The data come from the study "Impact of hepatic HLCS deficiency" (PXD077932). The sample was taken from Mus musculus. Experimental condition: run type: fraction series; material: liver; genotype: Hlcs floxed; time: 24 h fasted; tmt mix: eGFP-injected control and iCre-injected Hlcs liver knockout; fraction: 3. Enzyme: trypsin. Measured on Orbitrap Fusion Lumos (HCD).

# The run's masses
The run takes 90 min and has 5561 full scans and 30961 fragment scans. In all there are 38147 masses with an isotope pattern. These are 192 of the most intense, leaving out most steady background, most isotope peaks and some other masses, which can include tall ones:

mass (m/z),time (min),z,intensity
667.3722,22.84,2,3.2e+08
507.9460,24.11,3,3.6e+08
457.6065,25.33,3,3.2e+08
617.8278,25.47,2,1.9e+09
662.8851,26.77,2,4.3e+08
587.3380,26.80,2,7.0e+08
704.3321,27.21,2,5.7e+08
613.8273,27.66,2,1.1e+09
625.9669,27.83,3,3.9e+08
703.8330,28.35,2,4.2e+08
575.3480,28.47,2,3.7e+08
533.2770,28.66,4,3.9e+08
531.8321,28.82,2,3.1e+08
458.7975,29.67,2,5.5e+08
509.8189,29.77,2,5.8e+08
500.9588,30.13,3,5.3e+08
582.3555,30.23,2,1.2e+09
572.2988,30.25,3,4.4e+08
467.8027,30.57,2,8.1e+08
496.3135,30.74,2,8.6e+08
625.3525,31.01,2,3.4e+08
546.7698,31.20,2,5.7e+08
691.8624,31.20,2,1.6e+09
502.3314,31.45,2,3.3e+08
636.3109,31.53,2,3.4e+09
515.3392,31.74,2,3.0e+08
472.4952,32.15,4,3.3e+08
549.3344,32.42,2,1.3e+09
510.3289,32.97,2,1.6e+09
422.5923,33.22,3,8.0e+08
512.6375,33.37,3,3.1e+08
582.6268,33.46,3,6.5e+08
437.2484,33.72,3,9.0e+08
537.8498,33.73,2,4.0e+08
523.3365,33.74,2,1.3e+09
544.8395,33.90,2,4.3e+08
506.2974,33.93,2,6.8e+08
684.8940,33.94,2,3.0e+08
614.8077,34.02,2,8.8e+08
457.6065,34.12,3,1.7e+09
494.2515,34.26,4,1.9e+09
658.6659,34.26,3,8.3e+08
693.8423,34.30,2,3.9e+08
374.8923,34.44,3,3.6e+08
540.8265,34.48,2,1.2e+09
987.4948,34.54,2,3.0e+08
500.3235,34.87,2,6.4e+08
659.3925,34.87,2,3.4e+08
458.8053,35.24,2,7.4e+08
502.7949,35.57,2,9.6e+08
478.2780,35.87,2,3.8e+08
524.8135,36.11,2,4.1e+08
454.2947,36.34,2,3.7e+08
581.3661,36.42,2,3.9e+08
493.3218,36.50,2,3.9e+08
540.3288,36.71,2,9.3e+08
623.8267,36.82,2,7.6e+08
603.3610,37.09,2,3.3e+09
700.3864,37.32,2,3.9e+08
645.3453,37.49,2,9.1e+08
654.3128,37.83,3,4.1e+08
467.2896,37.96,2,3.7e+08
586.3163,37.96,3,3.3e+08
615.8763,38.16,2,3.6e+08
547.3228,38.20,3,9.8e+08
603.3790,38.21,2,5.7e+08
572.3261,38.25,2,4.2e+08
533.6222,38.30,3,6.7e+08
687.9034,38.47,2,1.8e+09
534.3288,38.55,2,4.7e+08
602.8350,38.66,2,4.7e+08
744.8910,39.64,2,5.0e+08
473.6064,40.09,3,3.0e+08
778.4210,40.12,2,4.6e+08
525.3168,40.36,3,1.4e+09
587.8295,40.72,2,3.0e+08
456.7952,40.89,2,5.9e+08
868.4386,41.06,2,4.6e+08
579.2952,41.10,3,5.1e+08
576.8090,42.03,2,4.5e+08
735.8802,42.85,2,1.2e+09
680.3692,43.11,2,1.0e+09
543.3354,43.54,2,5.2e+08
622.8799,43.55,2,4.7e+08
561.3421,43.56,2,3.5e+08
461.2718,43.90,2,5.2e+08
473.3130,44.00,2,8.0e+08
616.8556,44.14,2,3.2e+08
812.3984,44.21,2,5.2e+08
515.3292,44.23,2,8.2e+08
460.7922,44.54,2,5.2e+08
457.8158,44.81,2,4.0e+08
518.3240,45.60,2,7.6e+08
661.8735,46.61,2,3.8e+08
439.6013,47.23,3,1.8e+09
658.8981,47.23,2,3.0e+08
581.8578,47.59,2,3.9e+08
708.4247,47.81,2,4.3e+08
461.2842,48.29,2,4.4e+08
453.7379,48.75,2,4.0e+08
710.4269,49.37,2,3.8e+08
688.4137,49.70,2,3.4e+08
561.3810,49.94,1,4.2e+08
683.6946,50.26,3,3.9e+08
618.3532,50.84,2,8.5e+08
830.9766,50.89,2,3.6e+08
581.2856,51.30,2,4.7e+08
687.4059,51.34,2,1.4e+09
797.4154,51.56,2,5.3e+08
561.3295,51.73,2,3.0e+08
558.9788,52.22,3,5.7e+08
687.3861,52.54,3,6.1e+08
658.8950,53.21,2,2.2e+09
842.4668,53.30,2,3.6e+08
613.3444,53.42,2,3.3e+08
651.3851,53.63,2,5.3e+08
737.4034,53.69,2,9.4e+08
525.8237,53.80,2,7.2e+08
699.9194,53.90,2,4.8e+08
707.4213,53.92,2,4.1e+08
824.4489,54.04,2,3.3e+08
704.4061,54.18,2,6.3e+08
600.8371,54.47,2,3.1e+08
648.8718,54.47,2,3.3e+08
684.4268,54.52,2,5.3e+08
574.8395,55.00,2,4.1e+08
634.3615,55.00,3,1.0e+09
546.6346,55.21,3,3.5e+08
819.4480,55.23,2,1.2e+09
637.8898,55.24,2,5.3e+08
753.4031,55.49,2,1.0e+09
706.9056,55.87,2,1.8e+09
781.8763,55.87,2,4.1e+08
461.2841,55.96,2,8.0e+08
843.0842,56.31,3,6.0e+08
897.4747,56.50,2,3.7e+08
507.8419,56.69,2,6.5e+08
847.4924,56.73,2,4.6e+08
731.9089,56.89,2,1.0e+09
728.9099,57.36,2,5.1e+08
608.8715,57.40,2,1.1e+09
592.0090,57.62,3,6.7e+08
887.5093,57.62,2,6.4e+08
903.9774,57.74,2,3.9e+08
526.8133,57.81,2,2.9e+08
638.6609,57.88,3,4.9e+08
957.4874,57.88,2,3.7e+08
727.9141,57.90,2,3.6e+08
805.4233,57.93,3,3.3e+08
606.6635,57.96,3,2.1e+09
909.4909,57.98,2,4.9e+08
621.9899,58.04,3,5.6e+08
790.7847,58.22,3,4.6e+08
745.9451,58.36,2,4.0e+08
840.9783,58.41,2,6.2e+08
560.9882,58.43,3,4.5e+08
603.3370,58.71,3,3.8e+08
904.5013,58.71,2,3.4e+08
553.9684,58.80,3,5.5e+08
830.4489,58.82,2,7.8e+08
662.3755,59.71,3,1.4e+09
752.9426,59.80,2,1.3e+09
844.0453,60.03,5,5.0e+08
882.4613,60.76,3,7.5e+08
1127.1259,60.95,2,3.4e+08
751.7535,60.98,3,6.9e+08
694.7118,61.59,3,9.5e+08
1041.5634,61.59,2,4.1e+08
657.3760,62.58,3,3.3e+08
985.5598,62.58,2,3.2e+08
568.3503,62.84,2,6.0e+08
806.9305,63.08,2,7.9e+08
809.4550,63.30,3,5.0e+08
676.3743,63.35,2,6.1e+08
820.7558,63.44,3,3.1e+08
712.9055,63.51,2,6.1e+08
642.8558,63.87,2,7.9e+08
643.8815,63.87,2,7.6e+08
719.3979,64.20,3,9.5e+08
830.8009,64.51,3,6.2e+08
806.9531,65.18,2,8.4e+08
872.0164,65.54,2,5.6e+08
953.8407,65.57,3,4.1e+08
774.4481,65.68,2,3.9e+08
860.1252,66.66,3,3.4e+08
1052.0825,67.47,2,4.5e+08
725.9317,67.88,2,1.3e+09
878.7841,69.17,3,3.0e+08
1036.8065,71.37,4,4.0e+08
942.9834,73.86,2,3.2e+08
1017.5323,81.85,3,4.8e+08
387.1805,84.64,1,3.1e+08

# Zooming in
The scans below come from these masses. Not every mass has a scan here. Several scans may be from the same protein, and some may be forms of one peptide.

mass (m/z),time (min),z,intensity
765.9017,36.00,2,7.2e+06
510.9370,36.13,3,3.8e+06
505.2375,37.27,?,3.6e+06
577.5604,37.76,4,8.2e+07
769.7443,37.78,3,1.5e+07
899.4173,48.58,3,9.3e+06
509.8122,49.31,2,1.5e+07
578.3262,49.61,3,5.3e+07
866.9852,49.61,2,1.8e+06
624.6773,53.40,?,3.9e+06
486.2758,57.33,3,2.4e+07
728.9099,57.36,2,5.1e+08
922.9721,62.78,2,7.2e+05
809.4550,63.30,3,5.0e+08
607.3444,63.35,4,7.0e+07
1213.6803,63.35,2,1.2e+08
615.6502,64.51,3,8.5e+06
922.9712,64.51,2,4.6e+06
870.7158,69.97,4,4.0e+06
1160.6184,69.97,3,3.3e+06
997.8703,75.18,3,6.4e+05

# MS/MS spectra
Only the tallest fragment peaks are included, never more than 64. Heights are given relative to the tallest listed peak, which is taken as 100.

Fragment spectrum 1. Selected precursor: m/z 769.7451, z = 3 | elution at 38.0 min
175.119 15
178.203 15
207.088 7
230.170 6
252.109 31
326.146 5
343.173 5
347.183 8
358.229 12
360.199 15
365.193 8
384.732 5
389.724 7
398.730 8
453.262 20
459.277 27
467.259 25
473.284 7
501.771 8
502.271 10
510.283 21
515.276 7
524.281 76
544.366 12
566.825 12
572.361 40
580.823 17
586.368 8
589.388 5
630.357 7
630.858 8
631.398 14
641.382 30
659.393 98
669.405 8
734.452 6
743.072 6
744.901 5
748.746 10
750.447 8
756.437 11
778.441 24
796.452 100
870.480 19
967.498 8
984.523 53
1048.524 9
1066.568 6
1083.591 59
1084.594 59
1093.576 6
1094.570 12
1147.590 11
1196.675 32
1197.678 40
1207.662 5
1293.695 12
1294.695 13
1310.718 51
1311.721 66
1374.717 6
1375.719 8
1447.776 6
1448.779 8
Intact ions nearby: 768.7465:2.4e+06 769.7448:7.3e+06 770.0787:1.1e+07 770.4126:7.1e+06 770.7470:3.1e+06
Assigned peaks: {"175.119": "y_1", "230.170": "intact tag", "252.109": "internal HN", "343.173": "y_3-17", "358.229": "b_2", "360.199": "y_3", "365.193": "internal HNI", "389.724": "b_6-18(2+)", "398.730": "b_6(2+)", "459.277": "b_3", "467.259": "b_7(2+)", "473.284": "y_4", "515.276": "b_8-18(2+)", "524.281": "b_8(2+)", "544.366": "a_4", "572.361": "b_4", "580.823": "b_9(2+)", "586.368": "y_5", "630.357": "b_10(2+)", "630.858": "b_10(2+) isotope", "631.398": "a_5", "641.382": "b_5-18", "659.393": "b_5", "669.405": "y_6-64", "756.437": "y_7-64", "778.441": "b_6-18", "796.452": "b_6", "870.480": "y_8-64", "984.523": "y_9-64", "1048.524": "y_9", "1083.591": "y_10-64", "1084.594": "y_10-64 isotope", "1147.590": "y_10", "1196.675": "y_11-64", "1197.678": "y_11-64 isotope", "1310.718": "y_12-64", "1311.721": "y_12-64 isotope", "1374.717": "y_12", "1375.719": "y_12 isotope", "1447.776": "y_13-64", "1448.779": "y_13-64 isotope"}
Likeliest peptide: [TMT6plex]-GATLSHHNIVNNSM[Oxidation]LIGQR
Confidence in the match: high, 99%

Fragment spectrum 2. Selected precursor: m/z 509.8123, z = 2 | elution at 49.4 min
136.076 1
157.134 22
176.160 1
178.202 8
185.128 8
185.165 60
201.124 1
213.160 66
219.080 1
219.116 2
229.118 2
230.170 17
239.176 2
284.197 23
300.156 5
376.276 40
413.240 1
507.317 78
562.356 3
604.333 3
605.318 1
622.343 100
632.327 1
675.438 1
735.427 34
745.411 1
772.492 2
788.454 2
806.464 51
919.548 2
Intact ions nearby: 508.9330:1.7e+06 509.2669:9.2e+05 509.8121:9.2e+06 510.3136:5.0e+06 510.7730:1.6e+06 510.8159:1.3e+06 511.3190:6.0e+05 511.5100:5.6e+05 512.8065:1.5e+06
Assigned peaks: {"157.134": "internal LA-28", "185.128": "internal LA", "185.165": "a_2", "201.124": "internal ID-28", "213.160": "b_2", "229.118": "internal ID", "230.170": "intact tag", "284.197": "b_3", "300.156": "internal AID", "376.276": "y_1", "413.240": "internal LAID", "507.317": "y_2", "604.333": "y_3-18", "605.318": "y_3-17", "622.343": "y_3", "735.427": "y_4", "788.454": "y_5-18", "806.464": "y_5", "919.548": "y_6"}
Likeliest peptide: VLAIDMK[TMT6plex]
Confidence in the match: high, 99%

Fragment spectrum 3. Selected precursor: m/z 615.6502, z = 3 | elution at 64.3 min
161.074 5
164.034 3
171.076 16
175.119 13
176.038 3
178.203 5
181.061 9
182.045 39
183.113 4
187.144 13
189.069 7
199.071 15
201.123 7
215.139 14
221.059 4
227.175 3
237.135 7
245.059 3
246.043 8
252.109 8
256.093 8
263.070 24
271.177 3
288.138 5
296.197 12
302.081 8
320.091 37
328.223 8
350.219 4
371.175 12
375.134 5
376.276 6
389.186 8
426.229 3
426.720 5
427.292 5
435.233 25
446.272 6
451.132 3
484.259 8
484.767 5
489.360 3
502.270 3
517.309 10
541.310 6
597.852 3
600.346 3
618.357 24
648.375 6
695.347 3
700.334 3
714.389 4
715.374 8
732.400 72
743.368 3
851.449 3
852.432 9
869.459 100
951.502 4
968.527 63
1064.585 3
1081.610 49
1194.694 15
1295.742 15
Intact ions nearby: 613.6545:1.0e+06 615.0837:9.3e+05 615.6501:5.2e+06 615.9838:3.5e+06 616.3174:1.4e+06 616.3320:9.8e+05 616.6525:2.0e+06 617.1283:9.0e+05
Assigned peaks: {"161.074": "internal GM-28", "175.119": "y_1", "183.113": "internal VT-18", "187.144": "internal TI-28", "189.069": "internal GM", "199.071": "b_2-64", "201.123": "internal VT", "215.139": "internal TI", "227.175": "internal IL", "237.135": "internal VH", "245.059": "b_2-18", "252.109": "internal HN", "256.093": "b_3-64", "263.070": "b_2", "271.177": "y_2-17", "288.138": "internal GMV", "302.081": "b_3-18", "320.091": "b_3", "328.223": "internal TIL", "350.219": "internal LVH", "389.186": "internal GMVT", "426.229": "y_8-18(2+)", "426.720": "y_8-17(2+)", "427.292": "internal VTIL", "435.233": "y_8(2+)", "446.272": "y_4", "451.132": "b_4", "484.767": "y_9(2+)", "517.309": "y_5", "541.310": "y_10(2+)", "597.852": "y_11(2+)", "600.346": "y_6-18", "618.357": "y_6", "648.375": "y_12(2+)", "700.334": "b_13(2+)", "714.389": "y_7-18", "715.374": "y_7-17", "732.400": "y_7", "851.449": "y_8-18", "852.432": "y_8-17", "869.459": "y_8", "951.502": "y_9-17", "968.527": "y_9", "1064.585": "y_10-17", "1081.610": "y_10", "1194.694": "y_11", "1295.742": "y_12"}
Likeliest peptide: DM[Oxidation]GMVTILVHNTASALR
Confidence in the match: high, 99%

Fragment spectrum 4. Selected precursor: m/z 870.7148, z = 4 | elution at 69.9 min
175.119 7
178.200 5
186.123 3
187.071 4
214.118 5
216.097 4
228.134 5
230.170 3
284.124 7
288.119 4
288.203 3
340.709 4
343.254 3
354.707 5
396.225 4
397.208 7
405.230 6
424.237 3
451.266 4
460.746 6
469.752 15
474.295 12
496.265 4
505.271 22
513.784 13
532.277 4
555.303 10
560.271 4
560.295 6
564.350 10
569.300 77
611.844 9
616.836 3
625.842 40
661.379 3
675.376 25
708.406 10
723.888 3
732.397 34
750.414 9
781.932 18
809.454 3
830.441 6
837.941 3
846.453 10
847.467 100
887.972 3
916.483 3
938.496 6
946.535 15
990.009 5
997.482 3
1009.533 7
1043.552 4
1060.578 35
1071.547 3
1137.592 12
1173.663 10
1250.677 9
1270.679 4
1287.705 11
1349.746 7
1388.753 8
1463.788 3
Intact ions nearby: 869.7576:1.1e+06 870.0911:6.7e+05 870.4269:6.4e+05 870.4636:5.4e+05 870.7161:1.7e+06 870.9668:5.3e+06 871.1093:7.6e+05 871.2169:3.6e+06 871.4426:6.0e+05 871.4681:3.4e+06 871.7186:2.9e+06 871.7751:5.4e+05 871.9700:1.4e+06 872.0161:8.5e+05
Assigned peaks: {"175.119": "y_1", "186.123": "internal VN-28", "187.071": "internal GE", "214.118": "internal VN", "216.097": "internal TN", "228.134": "internal NL", "230.170": "intact tag", "284.124": "internal PGE", "288.119": "internal ETG", "288.203": "y_2", "343.254": "b_1", "354.707": "b_4(2+)", "396.225": "b_5-18(2+)", "397.208": "internal PGEL", "405.230": "b_5(2+)", "424.237": "y_7(2+)", "451.266": "y_3", "460.746": "b_6-18(2+)", "469.752": "b_6(2+)", "474.295": "b_2", "496.265": "b_7-18(2+)", "505.271": "b_7(2+)", "560.271": "internal PGELY", "560.295": "b_8-18(2+)", "564.350": "y_4", "569.300": "b_8(2+)", "616.836": "b_9-18(2+)", "625.842": "b_9(2+)", "675.376": "b_10(2+)", "708.406": "b_4", "723.888": "b_11-17(2+)", "732.397": "b_11(2+)", "750.414": "y_6", "781.932": "b_12(2+)", "809.454": "b_5", "830.441": "y_7-17", "837.941": "b_13-17(2+)", "846.453": "b_13(2+)", "847.467": "y_7", "887.972": "b_14-18(2+)", "916.483": "b_15-18(2+)", "938.496": "b_6", "946.535": "y_8", "990.009": "b_16(2+)", "1009.533": "b_7", "1043.552": "y_9-17", "1060.578": "y_9", "1137.592": "b_8", "1173.663": "y_10", "1250.677": "b_9", "1270.679": "y_11-17", "1287.705": "y_11", "1349.746": "b_10", "1388.753": "y_12", "1463.788": "b_11"}
Likeliest peptide: [TMT6plex]-IMPHTEAQIVNVETGELTNLNVPGELYIR
Confidence in the match: high, 99%

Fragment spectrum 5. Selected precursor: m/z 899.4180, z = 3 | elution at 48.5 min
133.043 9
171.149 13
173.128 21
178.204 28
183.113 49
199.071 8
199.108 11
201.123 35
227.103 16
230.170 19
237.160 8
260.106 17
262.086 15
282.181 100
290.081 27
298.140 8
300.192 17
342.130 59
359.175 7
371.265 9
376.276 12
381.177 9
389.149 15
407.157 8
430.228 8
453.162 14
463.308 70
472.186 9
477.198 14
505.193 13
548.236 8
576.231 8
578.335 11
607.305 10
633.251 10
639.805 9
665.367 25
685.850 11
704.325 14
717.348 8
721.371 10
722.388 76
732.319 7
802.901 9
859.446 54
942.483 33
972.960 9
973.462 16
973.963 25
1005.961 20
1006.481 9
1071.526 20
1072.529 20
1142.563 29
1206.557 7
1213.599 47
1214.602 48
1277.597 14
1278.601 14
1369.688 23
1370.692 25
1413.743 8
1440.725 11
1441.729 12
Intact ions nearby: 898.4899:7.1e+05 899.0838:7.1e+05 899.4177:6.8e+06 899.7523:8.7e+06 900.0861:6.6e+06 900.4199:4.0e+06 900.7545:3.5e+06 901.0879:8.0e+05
Assigned peaks: {"133.043": "immonium C(cam)", "173.128": "a_2", "183.113": "b_2-18", "201.123": "b_2", "230.170": "intact tag", "282.181": "b_3-18", "300.192": "b_3", "342.130": "internal PED", "359.175": "internal VVC[Carbamidomethyl]", "376.276": "y_1", "389.149": "internal VC[Carbamidomethyl]E", "407.157": "internal DYAG", "430.228": "y_6(2+)", "463.308": "y_2", "505.193": "internal PEDY", "576.231": "internal PEDYA", "578.335": "y_3", "633.251": "internal PEDYAG", "665.367": "y_4", "717.348": "y_12(2+)", "722.388": "y_5", "859.446": "y_6", "942.483": "y_7-64", "1006.481": "y_7", "1071.526": "y_8-64", "1072.529": "y_8-64 isotope", "1142.563": "y_9-64", "1206.557": "y_9", "1213.599": "y_10-64", "1214.602": "y_10-64 isotope", "1277.597": "y_10", "1278.601": "y_10 isotope", "1369.688": "y_12-64", "1370.692": "y_12-64 isotope", "1440.725": "y_13-64", "1441.729": "y_13-64 isotope"}
Likeliest peptide: VTVVC[Carbamidomethyl]EPEDYAGVAAEM[Oxidation]HGSDSK[TMT6plex]
Confidence in the match: high, 99%

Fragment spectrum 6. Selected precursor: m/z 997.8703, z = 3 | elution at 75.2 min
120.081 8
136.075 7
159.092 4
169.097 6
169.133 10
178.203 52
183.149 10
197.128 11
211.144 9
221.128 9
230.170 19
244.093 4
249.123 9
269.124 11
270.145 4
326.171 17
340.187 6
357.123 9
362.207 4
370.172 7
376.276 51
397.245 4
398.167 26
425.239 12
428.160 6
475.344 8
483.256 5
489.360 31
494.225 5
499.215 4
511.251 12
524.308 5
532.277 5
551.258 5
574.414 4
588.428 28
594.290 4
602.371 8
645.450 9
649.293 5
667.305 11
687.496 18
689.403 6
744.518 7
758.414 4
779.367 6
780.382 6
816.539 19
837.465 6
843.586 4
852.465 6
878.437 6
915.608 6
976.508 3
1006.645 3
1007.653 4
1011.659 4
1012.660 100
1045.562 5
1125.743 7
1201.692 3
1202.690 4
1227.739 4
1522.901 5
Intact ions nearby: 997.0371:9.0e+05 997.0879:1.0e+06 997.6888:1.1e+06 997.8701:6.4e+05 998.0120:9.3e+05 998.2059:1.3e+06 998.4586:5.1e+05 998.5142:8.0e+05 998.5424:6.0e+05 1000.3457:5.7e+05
Assigned peaks: {"120.081": "immonium F", "169.097": "internal PA", "169.133": "internal VP-28", "183.149": "internal IP-28", "197.128": "internal VP", "211.144": "internal IP", "221.128": "a_2", "230.170": "intact tag", "244.093": "internal NE", "249.123": "b_2", "269.124": "internal PGN", "270.145": "internal PAT", "326.171": "internal PVE", "340.187": "internal EIP", "362.207": "b_3", "370.172": "internal TPGN", "376.276": "y_1", "398.167": "internal PGNE", "425.239": "internal PVEV", "489.360": "y_2", "511.251": "internal PGNEI", "524.308": "internal PVEVV", "532.277": "b_5-18", "588.428": "y_3", "687.496": "y_4", "816.539": "y_5", "915.608": "y_6", "1012.660": "y_7", "1125.743": "y_8", "1522.901": "y_12"}
Likeliest peptide: TFITSDFMTGVPATPGNEIPVEVVLK[TMT6plex]
Confidence in the match: fairly high, 90%

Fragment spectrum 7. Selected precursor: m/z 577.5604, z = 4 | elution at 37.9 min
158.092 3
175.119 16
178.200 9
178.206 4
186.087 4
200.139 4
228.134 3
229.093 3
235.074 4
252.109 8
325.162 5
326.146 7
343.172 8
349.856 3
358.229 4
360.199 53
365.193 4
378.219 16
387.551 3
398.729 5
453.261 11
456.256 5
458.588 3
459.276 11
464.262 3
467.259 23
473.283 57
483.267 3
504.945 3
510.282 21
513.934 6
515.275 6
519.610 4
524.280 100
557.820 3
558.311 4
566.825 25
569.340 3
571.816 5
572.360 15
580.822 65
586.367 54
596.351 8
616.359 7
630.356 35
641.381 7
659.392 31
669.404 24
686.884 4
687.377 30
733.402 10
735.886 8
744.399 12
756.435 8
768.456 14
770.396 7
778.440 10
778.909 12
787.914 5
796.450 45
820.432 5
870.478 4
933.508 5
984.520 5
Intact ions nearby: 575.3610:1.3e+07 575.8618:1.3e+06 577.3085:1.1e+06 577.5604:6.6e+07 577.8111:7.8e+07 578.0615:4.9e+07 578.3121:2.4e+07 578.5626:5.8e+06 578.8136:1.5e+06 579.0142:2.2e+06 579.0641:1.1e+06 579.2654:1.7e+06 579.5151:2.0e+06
Same neutral mass as scan 1, at another charge and at about the same time. The peaks in common include that scan's b_7(2+), b_8(2+), b_9(2+), b_10(2+), y_1, y_3, y_4 and y_5.
Assigned peaks: {"158.092": "y_1-17", "175.119": "y_1", "186.087": "internal GQ", "200.139": "internal NI-28", "228.134": "internal NI", "229.093": "internal NN", "235.074": "internal SM[Oxidation]", "252.109": "internal HN", "343.172": "y_3-17", "349.856": "b_8(3+)", "358.229": "b_2", "360.199": "y_3", "365.193": "internal HNI", "387.551": "b_9(3+)", "398.729": "b_6(2+)", "456.256": "y_4-17", "458.588": "b_11(3+)", "459.276": "b_3", "464.262": "internal HNIV", "467.259": "b_7(2+)", "473.283": "y_4", "515.275": "b_8-18(2+)", "524.280": "b_8(2+)", "569.340": "y_5-17", "571.816": "b_9-18(2+)", "572.360": "b_4", "580.822": "b_9(2+)", "586.367": "y_5", "630.356": "b_10(2+)", "641.381": "b_5-18", "659.392": "b_5", "669.404": "y_6-64", "687.377": "b_11(2+)", "733.402": "y_6", "735.886": "b_12-17(2+)", "744.399": "b_12(2+)", "756.435": "y_7-64", "768.456": "a_6", "778.440": "b_6-18", "778.909": "b_13-18(2+)", "787.914": "b_13(2+)", "796.450": "b_6", "820.432": "y_7", "870.478": "y_8-64", "933.508": "b_7", "984.520": "y_9-64"}
Likeliest peptide: [TMT6plex]-GATLSHHNIVNNSM[Oxidation]LIGQR
Confidence in the match: high, 99%

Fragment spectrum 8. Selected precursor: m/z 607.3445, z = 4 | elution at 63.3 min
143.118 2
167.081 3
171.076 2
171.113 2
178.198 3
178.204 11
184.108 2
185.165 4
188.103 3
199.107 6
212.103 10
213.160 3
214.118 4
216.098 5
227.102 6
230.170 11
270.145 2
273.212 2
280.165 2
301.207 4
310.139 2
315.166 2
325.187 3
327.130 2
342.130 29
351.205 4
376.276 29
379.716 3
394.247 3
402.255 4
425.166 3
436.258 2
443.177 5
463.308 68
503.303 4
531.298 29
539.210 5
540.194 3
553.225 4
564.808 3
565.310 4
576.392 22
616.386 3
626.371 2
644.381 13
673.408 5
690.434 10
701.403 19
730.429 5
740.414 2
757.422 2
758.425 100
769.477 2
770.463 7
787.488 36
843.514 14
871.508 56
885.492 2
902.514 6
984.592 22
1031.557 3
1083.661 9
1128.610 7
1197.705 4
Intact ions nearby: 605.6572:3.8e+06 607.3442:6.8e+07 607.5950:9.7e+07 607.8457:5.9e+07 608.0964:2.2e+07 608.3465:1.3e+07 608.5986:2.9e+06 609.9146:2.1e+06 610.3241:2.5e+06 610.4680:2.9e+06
Assigned peaks: {"143.118": "internal IG-28", "171.113": "internal IG", "184.108": "internal PN-28", "185.165": "internal LV-28", "188.103": "internal NT-28", "199.107": "internal TP", "212.103": "internal PN", "213.160": "internal LV", "214.118": "internal VN", "216.098": "internal NT", "227.102": "internal PE", "230.170": "intact tag", "273.212": "a_1", "301.207": "b_1", "315.166": "internal VNT", "325.187": "internal PNL", "327.130": "internal DPN", "342.130": "internal PED", "376.276": "y_1", "394.247": "y_5(2+)", "402.255": "b_2", "443.177": "internal TPED", "463.308": "y_2", "503.303": "a_3", "531.298": "b_3", "553.225": "internal PEDPN", "564.808": "y_8(2+)", "565.310": "y_8(2+) isotope", "576.392": "y_3", "616.386": "a_4", "626.371": "b_4-18", "644.381": "b_4", "673.408": "y_4-17", "690.434": "y_4", "701.403": "b_5", "730.429": "a_6", "740.414": "b_6-18", "758.425": "b_6", "769.477": "y_5-18", "770.463": "y_5-17", "787.488": "y_5", "843.514": "a_7", "871.508": "b_7", "885.492": "y_6-17", "902.514": "y_6", "984.592": "b_8", "1031.557": "y_7", "1083.661": "b_9", "1128.610": "y_8", "1197.705": "b_10"}
Likeliest peptide: [TMT6plex]-ATEIGGILVNTPEDPNLSK[TMT6plex]
Confidence in the match: high, 99%

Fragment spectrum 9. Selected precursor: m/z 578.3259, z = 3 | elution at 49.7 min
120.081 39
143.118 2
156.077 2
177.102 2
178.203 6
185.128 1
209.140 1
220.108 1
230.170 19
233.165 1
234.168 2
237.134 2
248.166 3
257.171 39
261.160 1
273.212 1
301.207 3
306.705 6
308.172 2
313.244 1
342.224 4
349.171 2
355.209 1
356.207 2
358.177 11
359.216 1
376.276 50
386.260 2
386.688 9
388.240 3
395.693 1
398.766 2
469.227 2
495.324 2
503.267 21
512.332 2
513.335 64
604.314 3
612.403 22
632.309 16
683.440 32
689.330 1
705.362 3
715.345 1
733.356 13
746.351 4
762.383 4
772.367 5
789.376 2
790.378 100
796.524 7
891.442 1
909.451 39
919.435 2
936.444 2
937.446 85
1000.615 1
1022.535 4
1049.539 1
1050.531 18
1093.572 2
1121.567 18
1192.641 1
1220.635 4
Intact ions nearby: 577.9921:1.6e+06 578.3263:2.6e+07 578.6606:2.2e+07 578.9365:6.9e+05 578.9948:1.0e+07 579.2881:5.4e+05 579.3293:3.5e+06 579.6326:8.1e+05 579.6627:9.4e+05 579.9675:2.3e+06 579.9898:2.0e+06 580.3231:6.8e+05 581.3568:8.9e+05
Assigned peaks: {"120.081": "immonium F", "185.128": "internal IA", "209.140": "internal VH-28", "230.170": "intact tag", "233.165": "internal FI-28", "237.134": "internal VH", "257.171": "y_2(2+)", "261.160": "internal FI", "273.212": "a_1", "301.207": "b_1", "306.705": "y_3(2+)", "308.172": "internal AVH", "342.224": "y_4(2+)", "376.276": "y_1", "388.240": "b_2", "398.766": "y_5(2+)", "495.324": "y_2-18", "503.267": "b_3", "513.335": "y_2", "604.314": "a_4", "612.403": "y_3", "632.309": "b_4", "683.440": "y_4", "705.362": "a_5", "715.345": "b_5-18", "733.356": "b_5", "762.383": "a_6", "772.367": "b_6-18", "790.378": "b_6", "796.524": "y_5", "909.451": "a_7", "919.435": "b_7-18", "937.446": "b_7", "1000.615": "y_7", "1022.535": "a_8", "1050.531": "b_8", "1093.572": "a_9", "1121.567": "b_9", "1192.641": "a_10", "1220.635": "b_10"}
Likeliest peptide: [TMT6plex]-ASDETGFIAVHK[TMT6plex]
Confidence in the match: high, 99%

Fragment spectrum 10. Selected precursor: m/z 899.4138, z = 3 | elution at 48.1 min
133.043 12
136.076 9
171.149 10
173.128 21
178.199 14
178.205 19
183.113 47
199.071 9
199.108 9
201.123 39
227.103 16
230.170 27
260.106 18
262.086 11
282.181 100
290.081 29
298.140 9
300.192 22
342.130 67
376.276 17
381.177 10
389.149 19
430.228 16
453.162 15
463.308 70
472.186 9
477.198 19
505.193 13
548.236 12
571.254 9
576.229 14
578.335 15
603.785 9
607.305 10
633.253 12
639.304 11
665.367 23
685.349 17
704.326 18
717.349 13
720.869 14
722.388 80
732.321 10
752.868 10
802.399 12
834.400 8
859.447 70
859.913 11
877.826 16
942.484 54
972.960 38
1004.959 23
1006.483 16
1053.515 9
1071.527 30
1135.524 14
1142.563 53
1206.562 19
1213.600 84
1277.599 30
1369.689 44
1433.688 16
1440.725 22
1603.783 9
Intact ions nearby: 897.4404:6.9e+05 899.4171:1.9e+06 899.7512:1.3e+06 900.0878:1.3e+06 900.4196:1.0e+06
Same precursor as scan 5 and at about the same time. The peaks in common include scan 5's y_4, y_5, y_6, y_6(2+), y_7, y_9, y_10 and y_12(2+).
Assigned peaks: {"133.043": "immonium C(cam)", "136.076": "immonium Y", "173.128": "a_2", "183.113": "b_2-18", "199.108": "internal EP-28", "201.123": "b_2", "227.103": "internal EP", "230.170": "intact tag", "260.106": "internal VC[Carbamidomethyl]", "262.086": "internal C[Carbamidomethyl]E-28", "282.181": "b_3-18", "290.081": "internal C[Carbamidomethyl]E", "300.192": "b_3", "342.130": "internal PED", "376.276": "y_1", "389.149": "internal VC[Carbamidomethyl]E", "430.228": "y_6(2+)", "463.308": "y_2", "505.193": "internal PEDY", "576.229": "internal PEDYA", "578.335": "y_3", "603.785": "y_9(2+)", "607.305": "y_10-64(2+)", "633.253": "internal PEDYAG", "639.304": "y_10(2+)", "665.367": "y_4", "685.349": "y_12-64(2+)", "717.349": "y_12(2+)", "720.869": "y_13-64(2+)", "722.388": "y_5", "752.868": "y_13(2+)", "802.399": "y_14-64(2+)", "834.400": "y_14(2+)", "859.447": "y_6", "942.484": "y_7-64", "972.960": "y_17-64(2+)", "1004.959": "y_17(2+)", "1006.483": "y_7", "1071.527": "y_8-64", "1135.524": "y_8", "1142.563": "y_9-64", "1206.562": "y_9", "1213.600": "y_10-64", "1277.599": "y_10", "1369.689": "y_12-64", "1433.688": "y_12", "1440.725": "y_13-64", "1603.783": "y_14-64"}
Likeliest peptide: VTVVC[Carbamidomethyl]EPEDYAGVAAEM[Oxidation]HGSDSK[TMT6plex]
Confidence in the match: high, 99%

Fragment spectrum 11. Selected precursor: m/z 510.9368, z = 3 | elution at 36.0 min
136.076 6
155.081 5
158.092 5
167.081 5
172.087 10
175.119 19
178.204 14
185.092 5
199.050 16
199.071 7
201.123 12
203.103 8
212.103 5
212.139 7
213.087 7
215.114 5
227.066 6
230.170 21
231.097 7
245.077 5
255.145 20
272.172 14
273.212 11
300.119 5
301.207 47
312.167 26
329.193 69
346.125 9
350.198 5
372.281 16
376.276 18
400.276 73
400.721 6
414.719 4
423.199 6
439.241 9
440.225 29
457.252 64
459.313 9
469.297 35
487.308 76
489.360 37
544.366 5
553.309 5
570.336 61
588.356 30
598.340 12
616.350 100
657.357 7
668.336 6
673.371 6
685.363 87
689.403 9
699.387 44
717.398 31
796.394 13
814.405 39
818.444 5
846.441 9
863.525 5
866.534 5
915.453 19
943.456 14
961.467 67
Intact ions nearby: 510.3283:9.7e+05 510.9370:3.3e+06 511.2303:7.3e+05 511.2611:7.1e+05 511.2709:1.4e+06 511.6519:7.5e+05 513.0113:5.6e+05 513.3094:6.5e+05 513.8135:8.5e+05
Assigned peaks: {"155.081": "internal GP", "158.092": "y_1-17", "175.119": "y_1", "203.103": "internal ET-28", "213.087": "internal ET-18", "227.066": "internal ED-18", "230.170": "intact tag", "231.097": "internal ET", "245.077": "internal ED", "255.145": "y_2-17", "272.172": "y_2", "273.212": "a_1", "301.207": "b_1", "312.167": "y_3-17", "329.193": "y_3", "346.125": "internal TED", "372.281": "a_2", "400.276": "b_2", "439.241": "y_4-18", "440.225": "y_4-17", "457.252": "y_4", "459.313": "a_3", "469.297": "b_3-18", "487.308": "b_3", "553.309": "y_5-17", "570.336": "y_5", "588.356": "a_4", "598.340": "b_4-18", "616.350": "b_4", "668.336": "y_6-17", "685.363": "y_6", "689.403": "a_5", "699.387": "b_5-18", "717.398": "b_5", "796.394": "y_7-18", "814.405": "y_7", "818.444": "a_6", "846.441": "b_6", "915.453": "y_8", "943.456": "b_7-18", "961.467": "b_7"}
Likeliest peptide: [TMT6plex]-AVSETEDLQGPR
Confidence in the match: high, 99%

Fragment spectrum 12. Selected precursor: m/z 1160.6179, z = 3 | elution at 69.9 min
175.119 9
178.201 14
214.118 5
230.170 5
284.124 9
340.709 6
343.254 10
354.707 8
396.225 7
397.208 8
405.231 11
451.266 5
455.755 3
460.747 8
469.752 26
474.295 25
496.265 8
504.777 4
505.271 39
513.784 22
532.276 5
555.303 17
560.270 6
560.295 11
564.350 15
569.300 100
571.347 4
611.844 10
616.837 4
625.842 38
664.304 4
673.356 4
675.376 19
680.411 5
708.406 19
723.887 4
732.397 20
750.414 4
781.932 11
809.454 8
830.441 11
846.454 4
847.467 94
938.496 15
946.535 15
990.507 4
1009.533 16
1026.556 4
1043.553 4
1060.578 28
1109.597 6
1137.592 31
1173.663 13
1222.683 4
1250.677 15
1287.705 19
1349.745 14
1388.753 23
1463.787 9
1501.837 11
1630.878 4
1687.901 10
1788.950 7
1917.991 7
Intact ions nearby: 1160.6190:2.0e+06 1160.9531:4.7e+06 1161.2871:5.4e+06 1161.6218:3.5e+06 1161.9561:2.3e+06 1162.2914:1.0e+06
Same neutral mass as scan 4, in a different charge state and at about the same time. Recurring here: scan 4's y_4, y_6, y_7, y_8, y_9, y_10, y_11 and y_12.
Assigned peaks: {"175.119": "y_1", "214.118": "internal VN", "230.170": "intact tag", "284.124": "internal PGE", "343.254": "b_1", "354.707": "b_4(2+)", "396.225": "b_5-18(2+)", "397.208": "internal PGEL", "405.231": "b_5(2+)", "451.266": "y_3", "460.747": "b_6-18(2+)", "469.752": "b_6(2+)", "474.295": "b_2", "496.265": "b_7-18(2+)", "505.271": "b_7(2+)", "560.270": "internal PGELY", "560.295": "b_8-18(2+)", "564.350": "y_4", "569.300": "b_8(2+)", "571.347": "b_3", "616.837": "b_9-18(2+)", "625.842": "b_9(2+)", "664.304": "internal PHTEAQ", "673.356": "internal PGELYI", "675.376": "b_10(2+)", "680.411": "a_4", "708.406": "b_4", "723.887": "b_11-17(2+)", "732.397": "b_11(2+)", "750.414": "y_6", "781.932": "b_12(2+)", "809.454": "b_5", "830.441": "y_7-17", "846.454": "b_13(2+)", "847.467": "y_7", "938.496": "b_6", "946.535": "y_8", "1009.533": "b_7", "1043.553": "y_9-17", "1060.578": "y_9", "1109.597": "a_8", "1137.592": "b_8", "1173.663": "y_10", "1222.683": "a_9", "1250.677": "b_9", "1287.705": "y_11", "1349.745": "b_10", "1388.753": "y_12", "1463.787": "b_11", "1501.837": "y_13", "1630.878": "y_14", "1687.901": "y_15", "1788.950": "y_16", "1917.991": "y_17"}
Likeliest peptide: [TMT6plex]-IMPHTEAQIVNVETGELTNLNVPGELYIR
Confidence in the match: high, 99%

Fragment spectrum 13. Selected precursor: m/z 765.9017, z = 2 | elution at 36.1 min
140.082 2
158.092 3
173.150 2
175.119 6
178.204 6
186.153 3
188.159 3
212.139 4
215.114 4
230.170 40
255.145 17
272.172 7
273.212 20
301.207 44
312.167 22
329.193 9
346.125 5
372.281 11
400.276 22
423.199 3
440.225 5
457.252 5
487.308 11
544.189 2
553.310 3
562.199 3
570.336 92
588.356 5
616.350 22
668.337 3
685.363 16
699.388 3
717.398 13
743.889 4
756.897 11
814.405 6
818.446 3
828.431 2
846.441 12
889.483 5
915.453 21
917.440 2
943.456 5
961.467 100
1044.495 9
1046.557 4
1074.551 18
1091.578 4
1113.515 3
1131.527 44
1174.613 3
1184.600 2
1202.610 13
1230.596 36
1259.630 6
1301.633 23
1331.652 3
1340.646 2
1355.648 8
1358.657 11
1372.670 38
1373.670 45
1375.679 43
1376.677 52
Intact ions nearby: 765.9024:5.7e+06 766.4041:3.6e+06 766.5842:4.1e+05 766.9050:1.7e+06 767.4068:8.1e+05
Same neutral mass as scan 11, at another charge and at about the same time. Shared peaks include that scan's y_1, y_2, y_3, y_4, y_5, y_6, y_7 and y_8.
Assigned peaks: {"158.092": "y_1-17", "175.119": "y_1", "230.170": "intact tag", "255.145": "y_2-17", "272.172": "y_2", "273.212": "a_1", "301.207": "b_1", "312.167": "y_3-17", "329.193": "y_3", "346.125": "internal TED", "372.281": "a_2", "400.276": "b_2", "440.225": "y_4-17", "457.252": "y_4", "487.308": "b_3", "553.310": "y_5-17", "570.336": "y_5", "588.356": "a_4", "616.350": "b_4", "668.337": "y_6-17", "685.363": "y_6", "699.388": "b_5-18", "717.398": "b_5", "756.897": "precursor-18(2+)", "814.405": "y_7", "818.446": "a_6", "828.431": "b_6-18", "846.441": "b_6", "915.453": "y_8", "943.456": "b_7-18", "961.467": "b_7", "1044.495": "y_9", "1046.557": "a_8", "1074.551": "b_8", "1113.515": "y_10-18", "1131.527": "y_10", "1174.613": "a_9", "1184.600": "b_9-18", "1202.610": "b_9", "1230.596": "y_11", "1259.630": "b_10"}
Likeliest peptide: [TMT6plex]-AVSETEDLQGPR
Confidence in the match: high, 99%

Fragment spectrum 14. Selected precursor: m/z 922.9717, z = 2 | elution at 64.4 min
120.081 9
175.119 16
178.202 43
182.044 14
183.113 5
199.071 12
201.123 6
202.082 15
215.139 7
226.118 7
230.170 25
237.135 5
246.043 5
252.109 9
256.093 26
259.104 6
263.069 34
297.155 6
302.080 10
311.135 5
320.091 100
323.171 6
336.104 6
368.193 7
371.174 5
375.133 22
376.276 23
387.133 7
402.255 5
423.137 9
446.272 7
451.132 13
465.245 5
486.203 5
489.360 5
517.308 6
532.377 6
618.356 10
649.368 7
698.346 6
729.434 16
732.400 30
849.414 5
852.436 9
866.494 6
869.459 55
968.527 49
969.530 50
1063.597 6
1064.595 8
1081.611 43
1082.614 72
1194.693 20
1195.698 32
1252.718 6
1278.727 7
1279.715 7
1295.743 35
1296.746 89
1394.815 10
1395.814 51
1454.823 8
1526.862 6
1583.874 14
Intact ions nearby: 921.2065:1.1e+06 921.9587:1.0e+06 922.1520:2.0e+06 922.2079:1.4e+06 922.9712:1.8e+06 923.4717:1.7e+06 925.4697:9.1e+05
Same neutral mass as scan 3, in a different charge state and at about the same time. The peaks in common include that scan's y_5, y_6, y_7, y_8, y_9, y_10, y_11 and y_12.
Assigned peaks: {"175.119": "y_1", "183.113": "internal VT-18", "199.071": "b_2-64", "201.123": "internal VT", "215.139": "internal TI", "237.135": "internal VH", "252.109": "internal HN", "256.093": "b_3-64", "263.069": "b_2", "302.080": "b_3-18", "320.091": "b_3", "336.104": "internal M[Oxidation]GM", "387.133": "b_4-64", "423.137": "a_4", "446.272": "y_4", "451.132": "b_4", "486.203": "b_5-64", "517.308": "y_5", "618.356": "y_6", "732.400": "y_7", "852.436": "y_8-17", "869.459": "y_8", "968.527": "y_9", "969.530": "y_9 isotope", "1063.597": "y_10-18", "1081.611": "y_10", "1194.693": "y_11", "1278.727": "y_12-17", "1295.743": "y_12", "1394.815": "y_13"}
Likeliest peptide: DM[Oxidation]GMVTILVHNTASALR
Confidence in the match: high, 99%

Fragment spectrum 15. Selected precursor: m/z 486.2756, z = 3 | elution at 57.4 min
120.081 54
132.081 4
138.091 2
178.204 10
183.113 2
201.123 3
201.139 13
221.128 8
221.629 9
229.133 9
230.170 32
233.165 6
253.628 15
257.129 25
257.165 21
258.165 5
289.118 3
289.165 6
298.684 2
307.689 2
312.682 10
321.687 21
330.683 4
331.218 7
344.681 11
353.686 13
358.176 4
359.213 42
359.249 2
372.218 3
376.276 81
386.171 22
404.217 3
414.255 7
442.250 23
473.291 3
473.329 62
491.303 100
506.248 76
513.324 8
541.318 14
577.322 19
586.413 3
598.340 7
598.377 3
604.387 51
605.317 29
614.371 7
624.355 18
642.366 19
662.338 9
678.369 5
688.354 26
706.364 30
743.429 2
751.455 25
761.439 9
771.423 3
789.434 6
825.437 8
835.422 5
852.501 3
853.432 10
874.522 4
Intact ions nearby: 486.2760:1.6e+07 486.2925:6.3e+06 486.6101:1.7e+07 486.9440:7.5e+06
Assigned peaks: {"120.081": "immonium F", "183.113": "internal VT-18", "201.123": "internal VT", "230.170": "intact tag", "331.218": "a_1", "359.213": "b_1", "359.249": "y_1-17", "376.276": "y_1", "442.250": "b_2-64", "473.291": "y_2-18", "491.303": "y_2", "506.248": "b_2", "541.318": "b_3-64", "577.322": "a_3", "604.387": "y_3", "605.317": "b_3", "642.366": "b_4-64", "678.369": "a_4", "688.354": "b_4-18", "706.364": "b_4", "751.455": "y_4", "789.434": "b_5-64", "825.437": "a_5", "835.422": "b_5-18", "852.501": "y_5", "853.432": "b_5"}
Likeliest peptide: [TMT6plex]-EM[Oxidation]VTFLDK[TMT6plex]
Confidence in the match: high, 99%

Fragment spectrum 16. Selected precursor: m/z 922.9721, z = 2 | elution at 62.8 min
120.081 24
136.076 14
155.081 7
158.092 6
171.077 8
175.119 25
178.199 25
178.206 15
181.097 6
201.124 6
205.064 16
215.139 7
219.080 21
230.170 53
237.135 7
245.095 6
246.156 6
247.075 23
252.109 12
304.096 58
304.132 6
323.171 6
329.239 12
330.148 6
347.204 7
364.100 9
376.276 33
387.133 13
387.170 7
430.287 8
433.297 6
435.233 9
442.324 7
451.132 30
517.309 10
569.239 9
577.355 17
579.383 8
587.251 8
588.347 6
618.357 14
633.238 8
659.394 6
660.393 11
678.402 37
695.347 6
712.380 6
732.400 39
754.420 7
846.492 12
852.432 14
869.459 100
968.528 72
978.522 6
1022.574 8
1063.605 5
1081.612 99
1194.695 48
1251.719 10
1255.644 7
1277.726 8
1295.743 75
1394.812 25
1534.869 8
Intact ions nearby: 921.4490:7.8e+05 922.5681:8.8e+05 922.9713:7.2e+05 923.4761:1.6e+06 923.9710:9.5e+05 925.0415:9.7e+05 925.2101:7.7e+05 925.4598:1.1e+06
Same precursor as scan 14, but 2 min earlier. A modification may sit on another residue here, which would move the fragments between the two sites. Recurring here: scan 14's y_6, y_7, y_8, y_9, y_10, y_11, y_12 and y_13.
Assigned peaks: {"158.092": "y_1-17", "175.119": "y_1", "201.124": "internal VT", "205.064": "internal GM[Oxidation]", "215.139": "internal TI", "219.080": "a_2", "237.135": "internal VH", "247.075": "b_2", "252.109": "internal HN", "304.096": "b_3", "304.132": "internal GM[Oxidation]V", "387.133": "b_4-64", "435.233": "y_8(2+)", "451.132": "b_4", "517.309": "y_5", "587.251": "b_6-64", "618.357": "y_6", "633.238": "b_6-18", "732.400": "y_7", "852.432": "y_8-17", "869.459": "y_8", "968.528": "y_9", "1063.605": "y_10-18", "1081.612": "y_10", "1194.695": "y_11", "1277.726": "y_12-18", "1295.743": "y_12", "1394.812": "y_13", "1534.869": "y_15-64"}
Likeliest peptide: DMGM[Oxidation]VTILVHNTASALR
Confidence in the match: high, 99%

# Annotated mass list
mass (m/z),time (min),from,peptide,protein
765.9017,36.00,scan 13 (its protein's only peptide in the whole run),[TMT6plex]-AVSETEDLQGPR,Zfand6 (rests on one peptide)
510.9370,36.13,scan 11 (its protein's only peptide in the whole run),[TMT6plex]-AVSETEDLQGPR,Zfand6 (rests on one peptide)
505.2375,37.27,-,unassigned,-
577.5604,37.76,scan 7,[TMT6plex]-GATLSHHNIVNNSM[Oxidation]LIGQR,Acsf2
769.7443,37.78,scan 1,[TMT6plex]-GATLSHHNIVNNSM[Oxidation]LIGQR,Acsf2
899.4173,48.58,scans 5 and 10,VTVVC[Carbamidomethyl]EPEDYAGVAAEM[Oxidation]HGSDSK[TMT6plex],Atic
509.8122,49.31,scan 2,VLAIDMK[TMT6plex],Ephx2
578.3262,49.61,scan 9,[TMT6plex]-ASDETGFIAVHK[TMT6plex],Ephx2
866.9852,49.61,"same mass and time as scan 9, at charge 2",[TMT6plex]-ASDETGFIAVHK[TMT6plex],Ephx2
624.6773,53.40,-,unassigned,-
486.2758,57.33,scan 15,[TMT6plex]-EM[Oxidation]VTFLDK[TMT6plex],Ephx2
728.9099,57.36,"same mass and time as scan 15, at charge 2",[TMT6plex]-EM[Oxidation]VTFLDK[TMT6plex],Ephx2
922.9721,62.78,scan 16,DMGM[Oxidation]VTILVHNTASALR,Ephx2
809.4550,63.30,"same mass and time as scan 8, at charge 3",[TMT6plex]-ATEIGGILVNTPEDPNLSK[TMT6plex],Ephx2
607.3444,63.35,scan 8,[TMT6plex]-ATEIGGILVNTPEDPNLSK[TMT6plex],Ephx2
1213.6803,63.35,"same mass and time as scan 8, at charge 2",[TMT6plex]-ATEIGGILVNTPEDPNLSK[TMT6plex],Ephx2
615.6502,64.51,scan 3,DM[Oxidation]GMVTILVHNTASALR,Ephx2
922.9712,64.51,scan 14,DM[Oxidation]GMVTILVHNTASALR,Ephx2
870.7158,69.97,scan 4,[TMT6plex]-IMPHTEAQIVNVETGELTNLNVPGELYIR,Acsf2
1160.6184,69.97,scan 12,[TMT6plex]-IMPHTEAQIVNVETGELTNLNVPGELYIR,Acsf2
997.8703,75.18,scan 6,TFITSDFMTGVPATPGNEIPVEVVLK[TMT6plex],Gmps

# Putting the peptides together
- Scans 1, 4, 7 and 12: 2 peptides of Medium-chain acyl-CoA ligase ACSF2, mitochondrial (Acsf2, Q8VCW8). These scans cover residues 272-290 and 436-464 of its 615 residues.
- Scans 2, 3, 8, 9, 14, 15 and 16: 5 peptides of Bifunctional epoxide hydrolase 2 (Ephx2, P34914). These scans cover residues 195-211, 286-292, 314-321 and 409-439 of its 554 residues.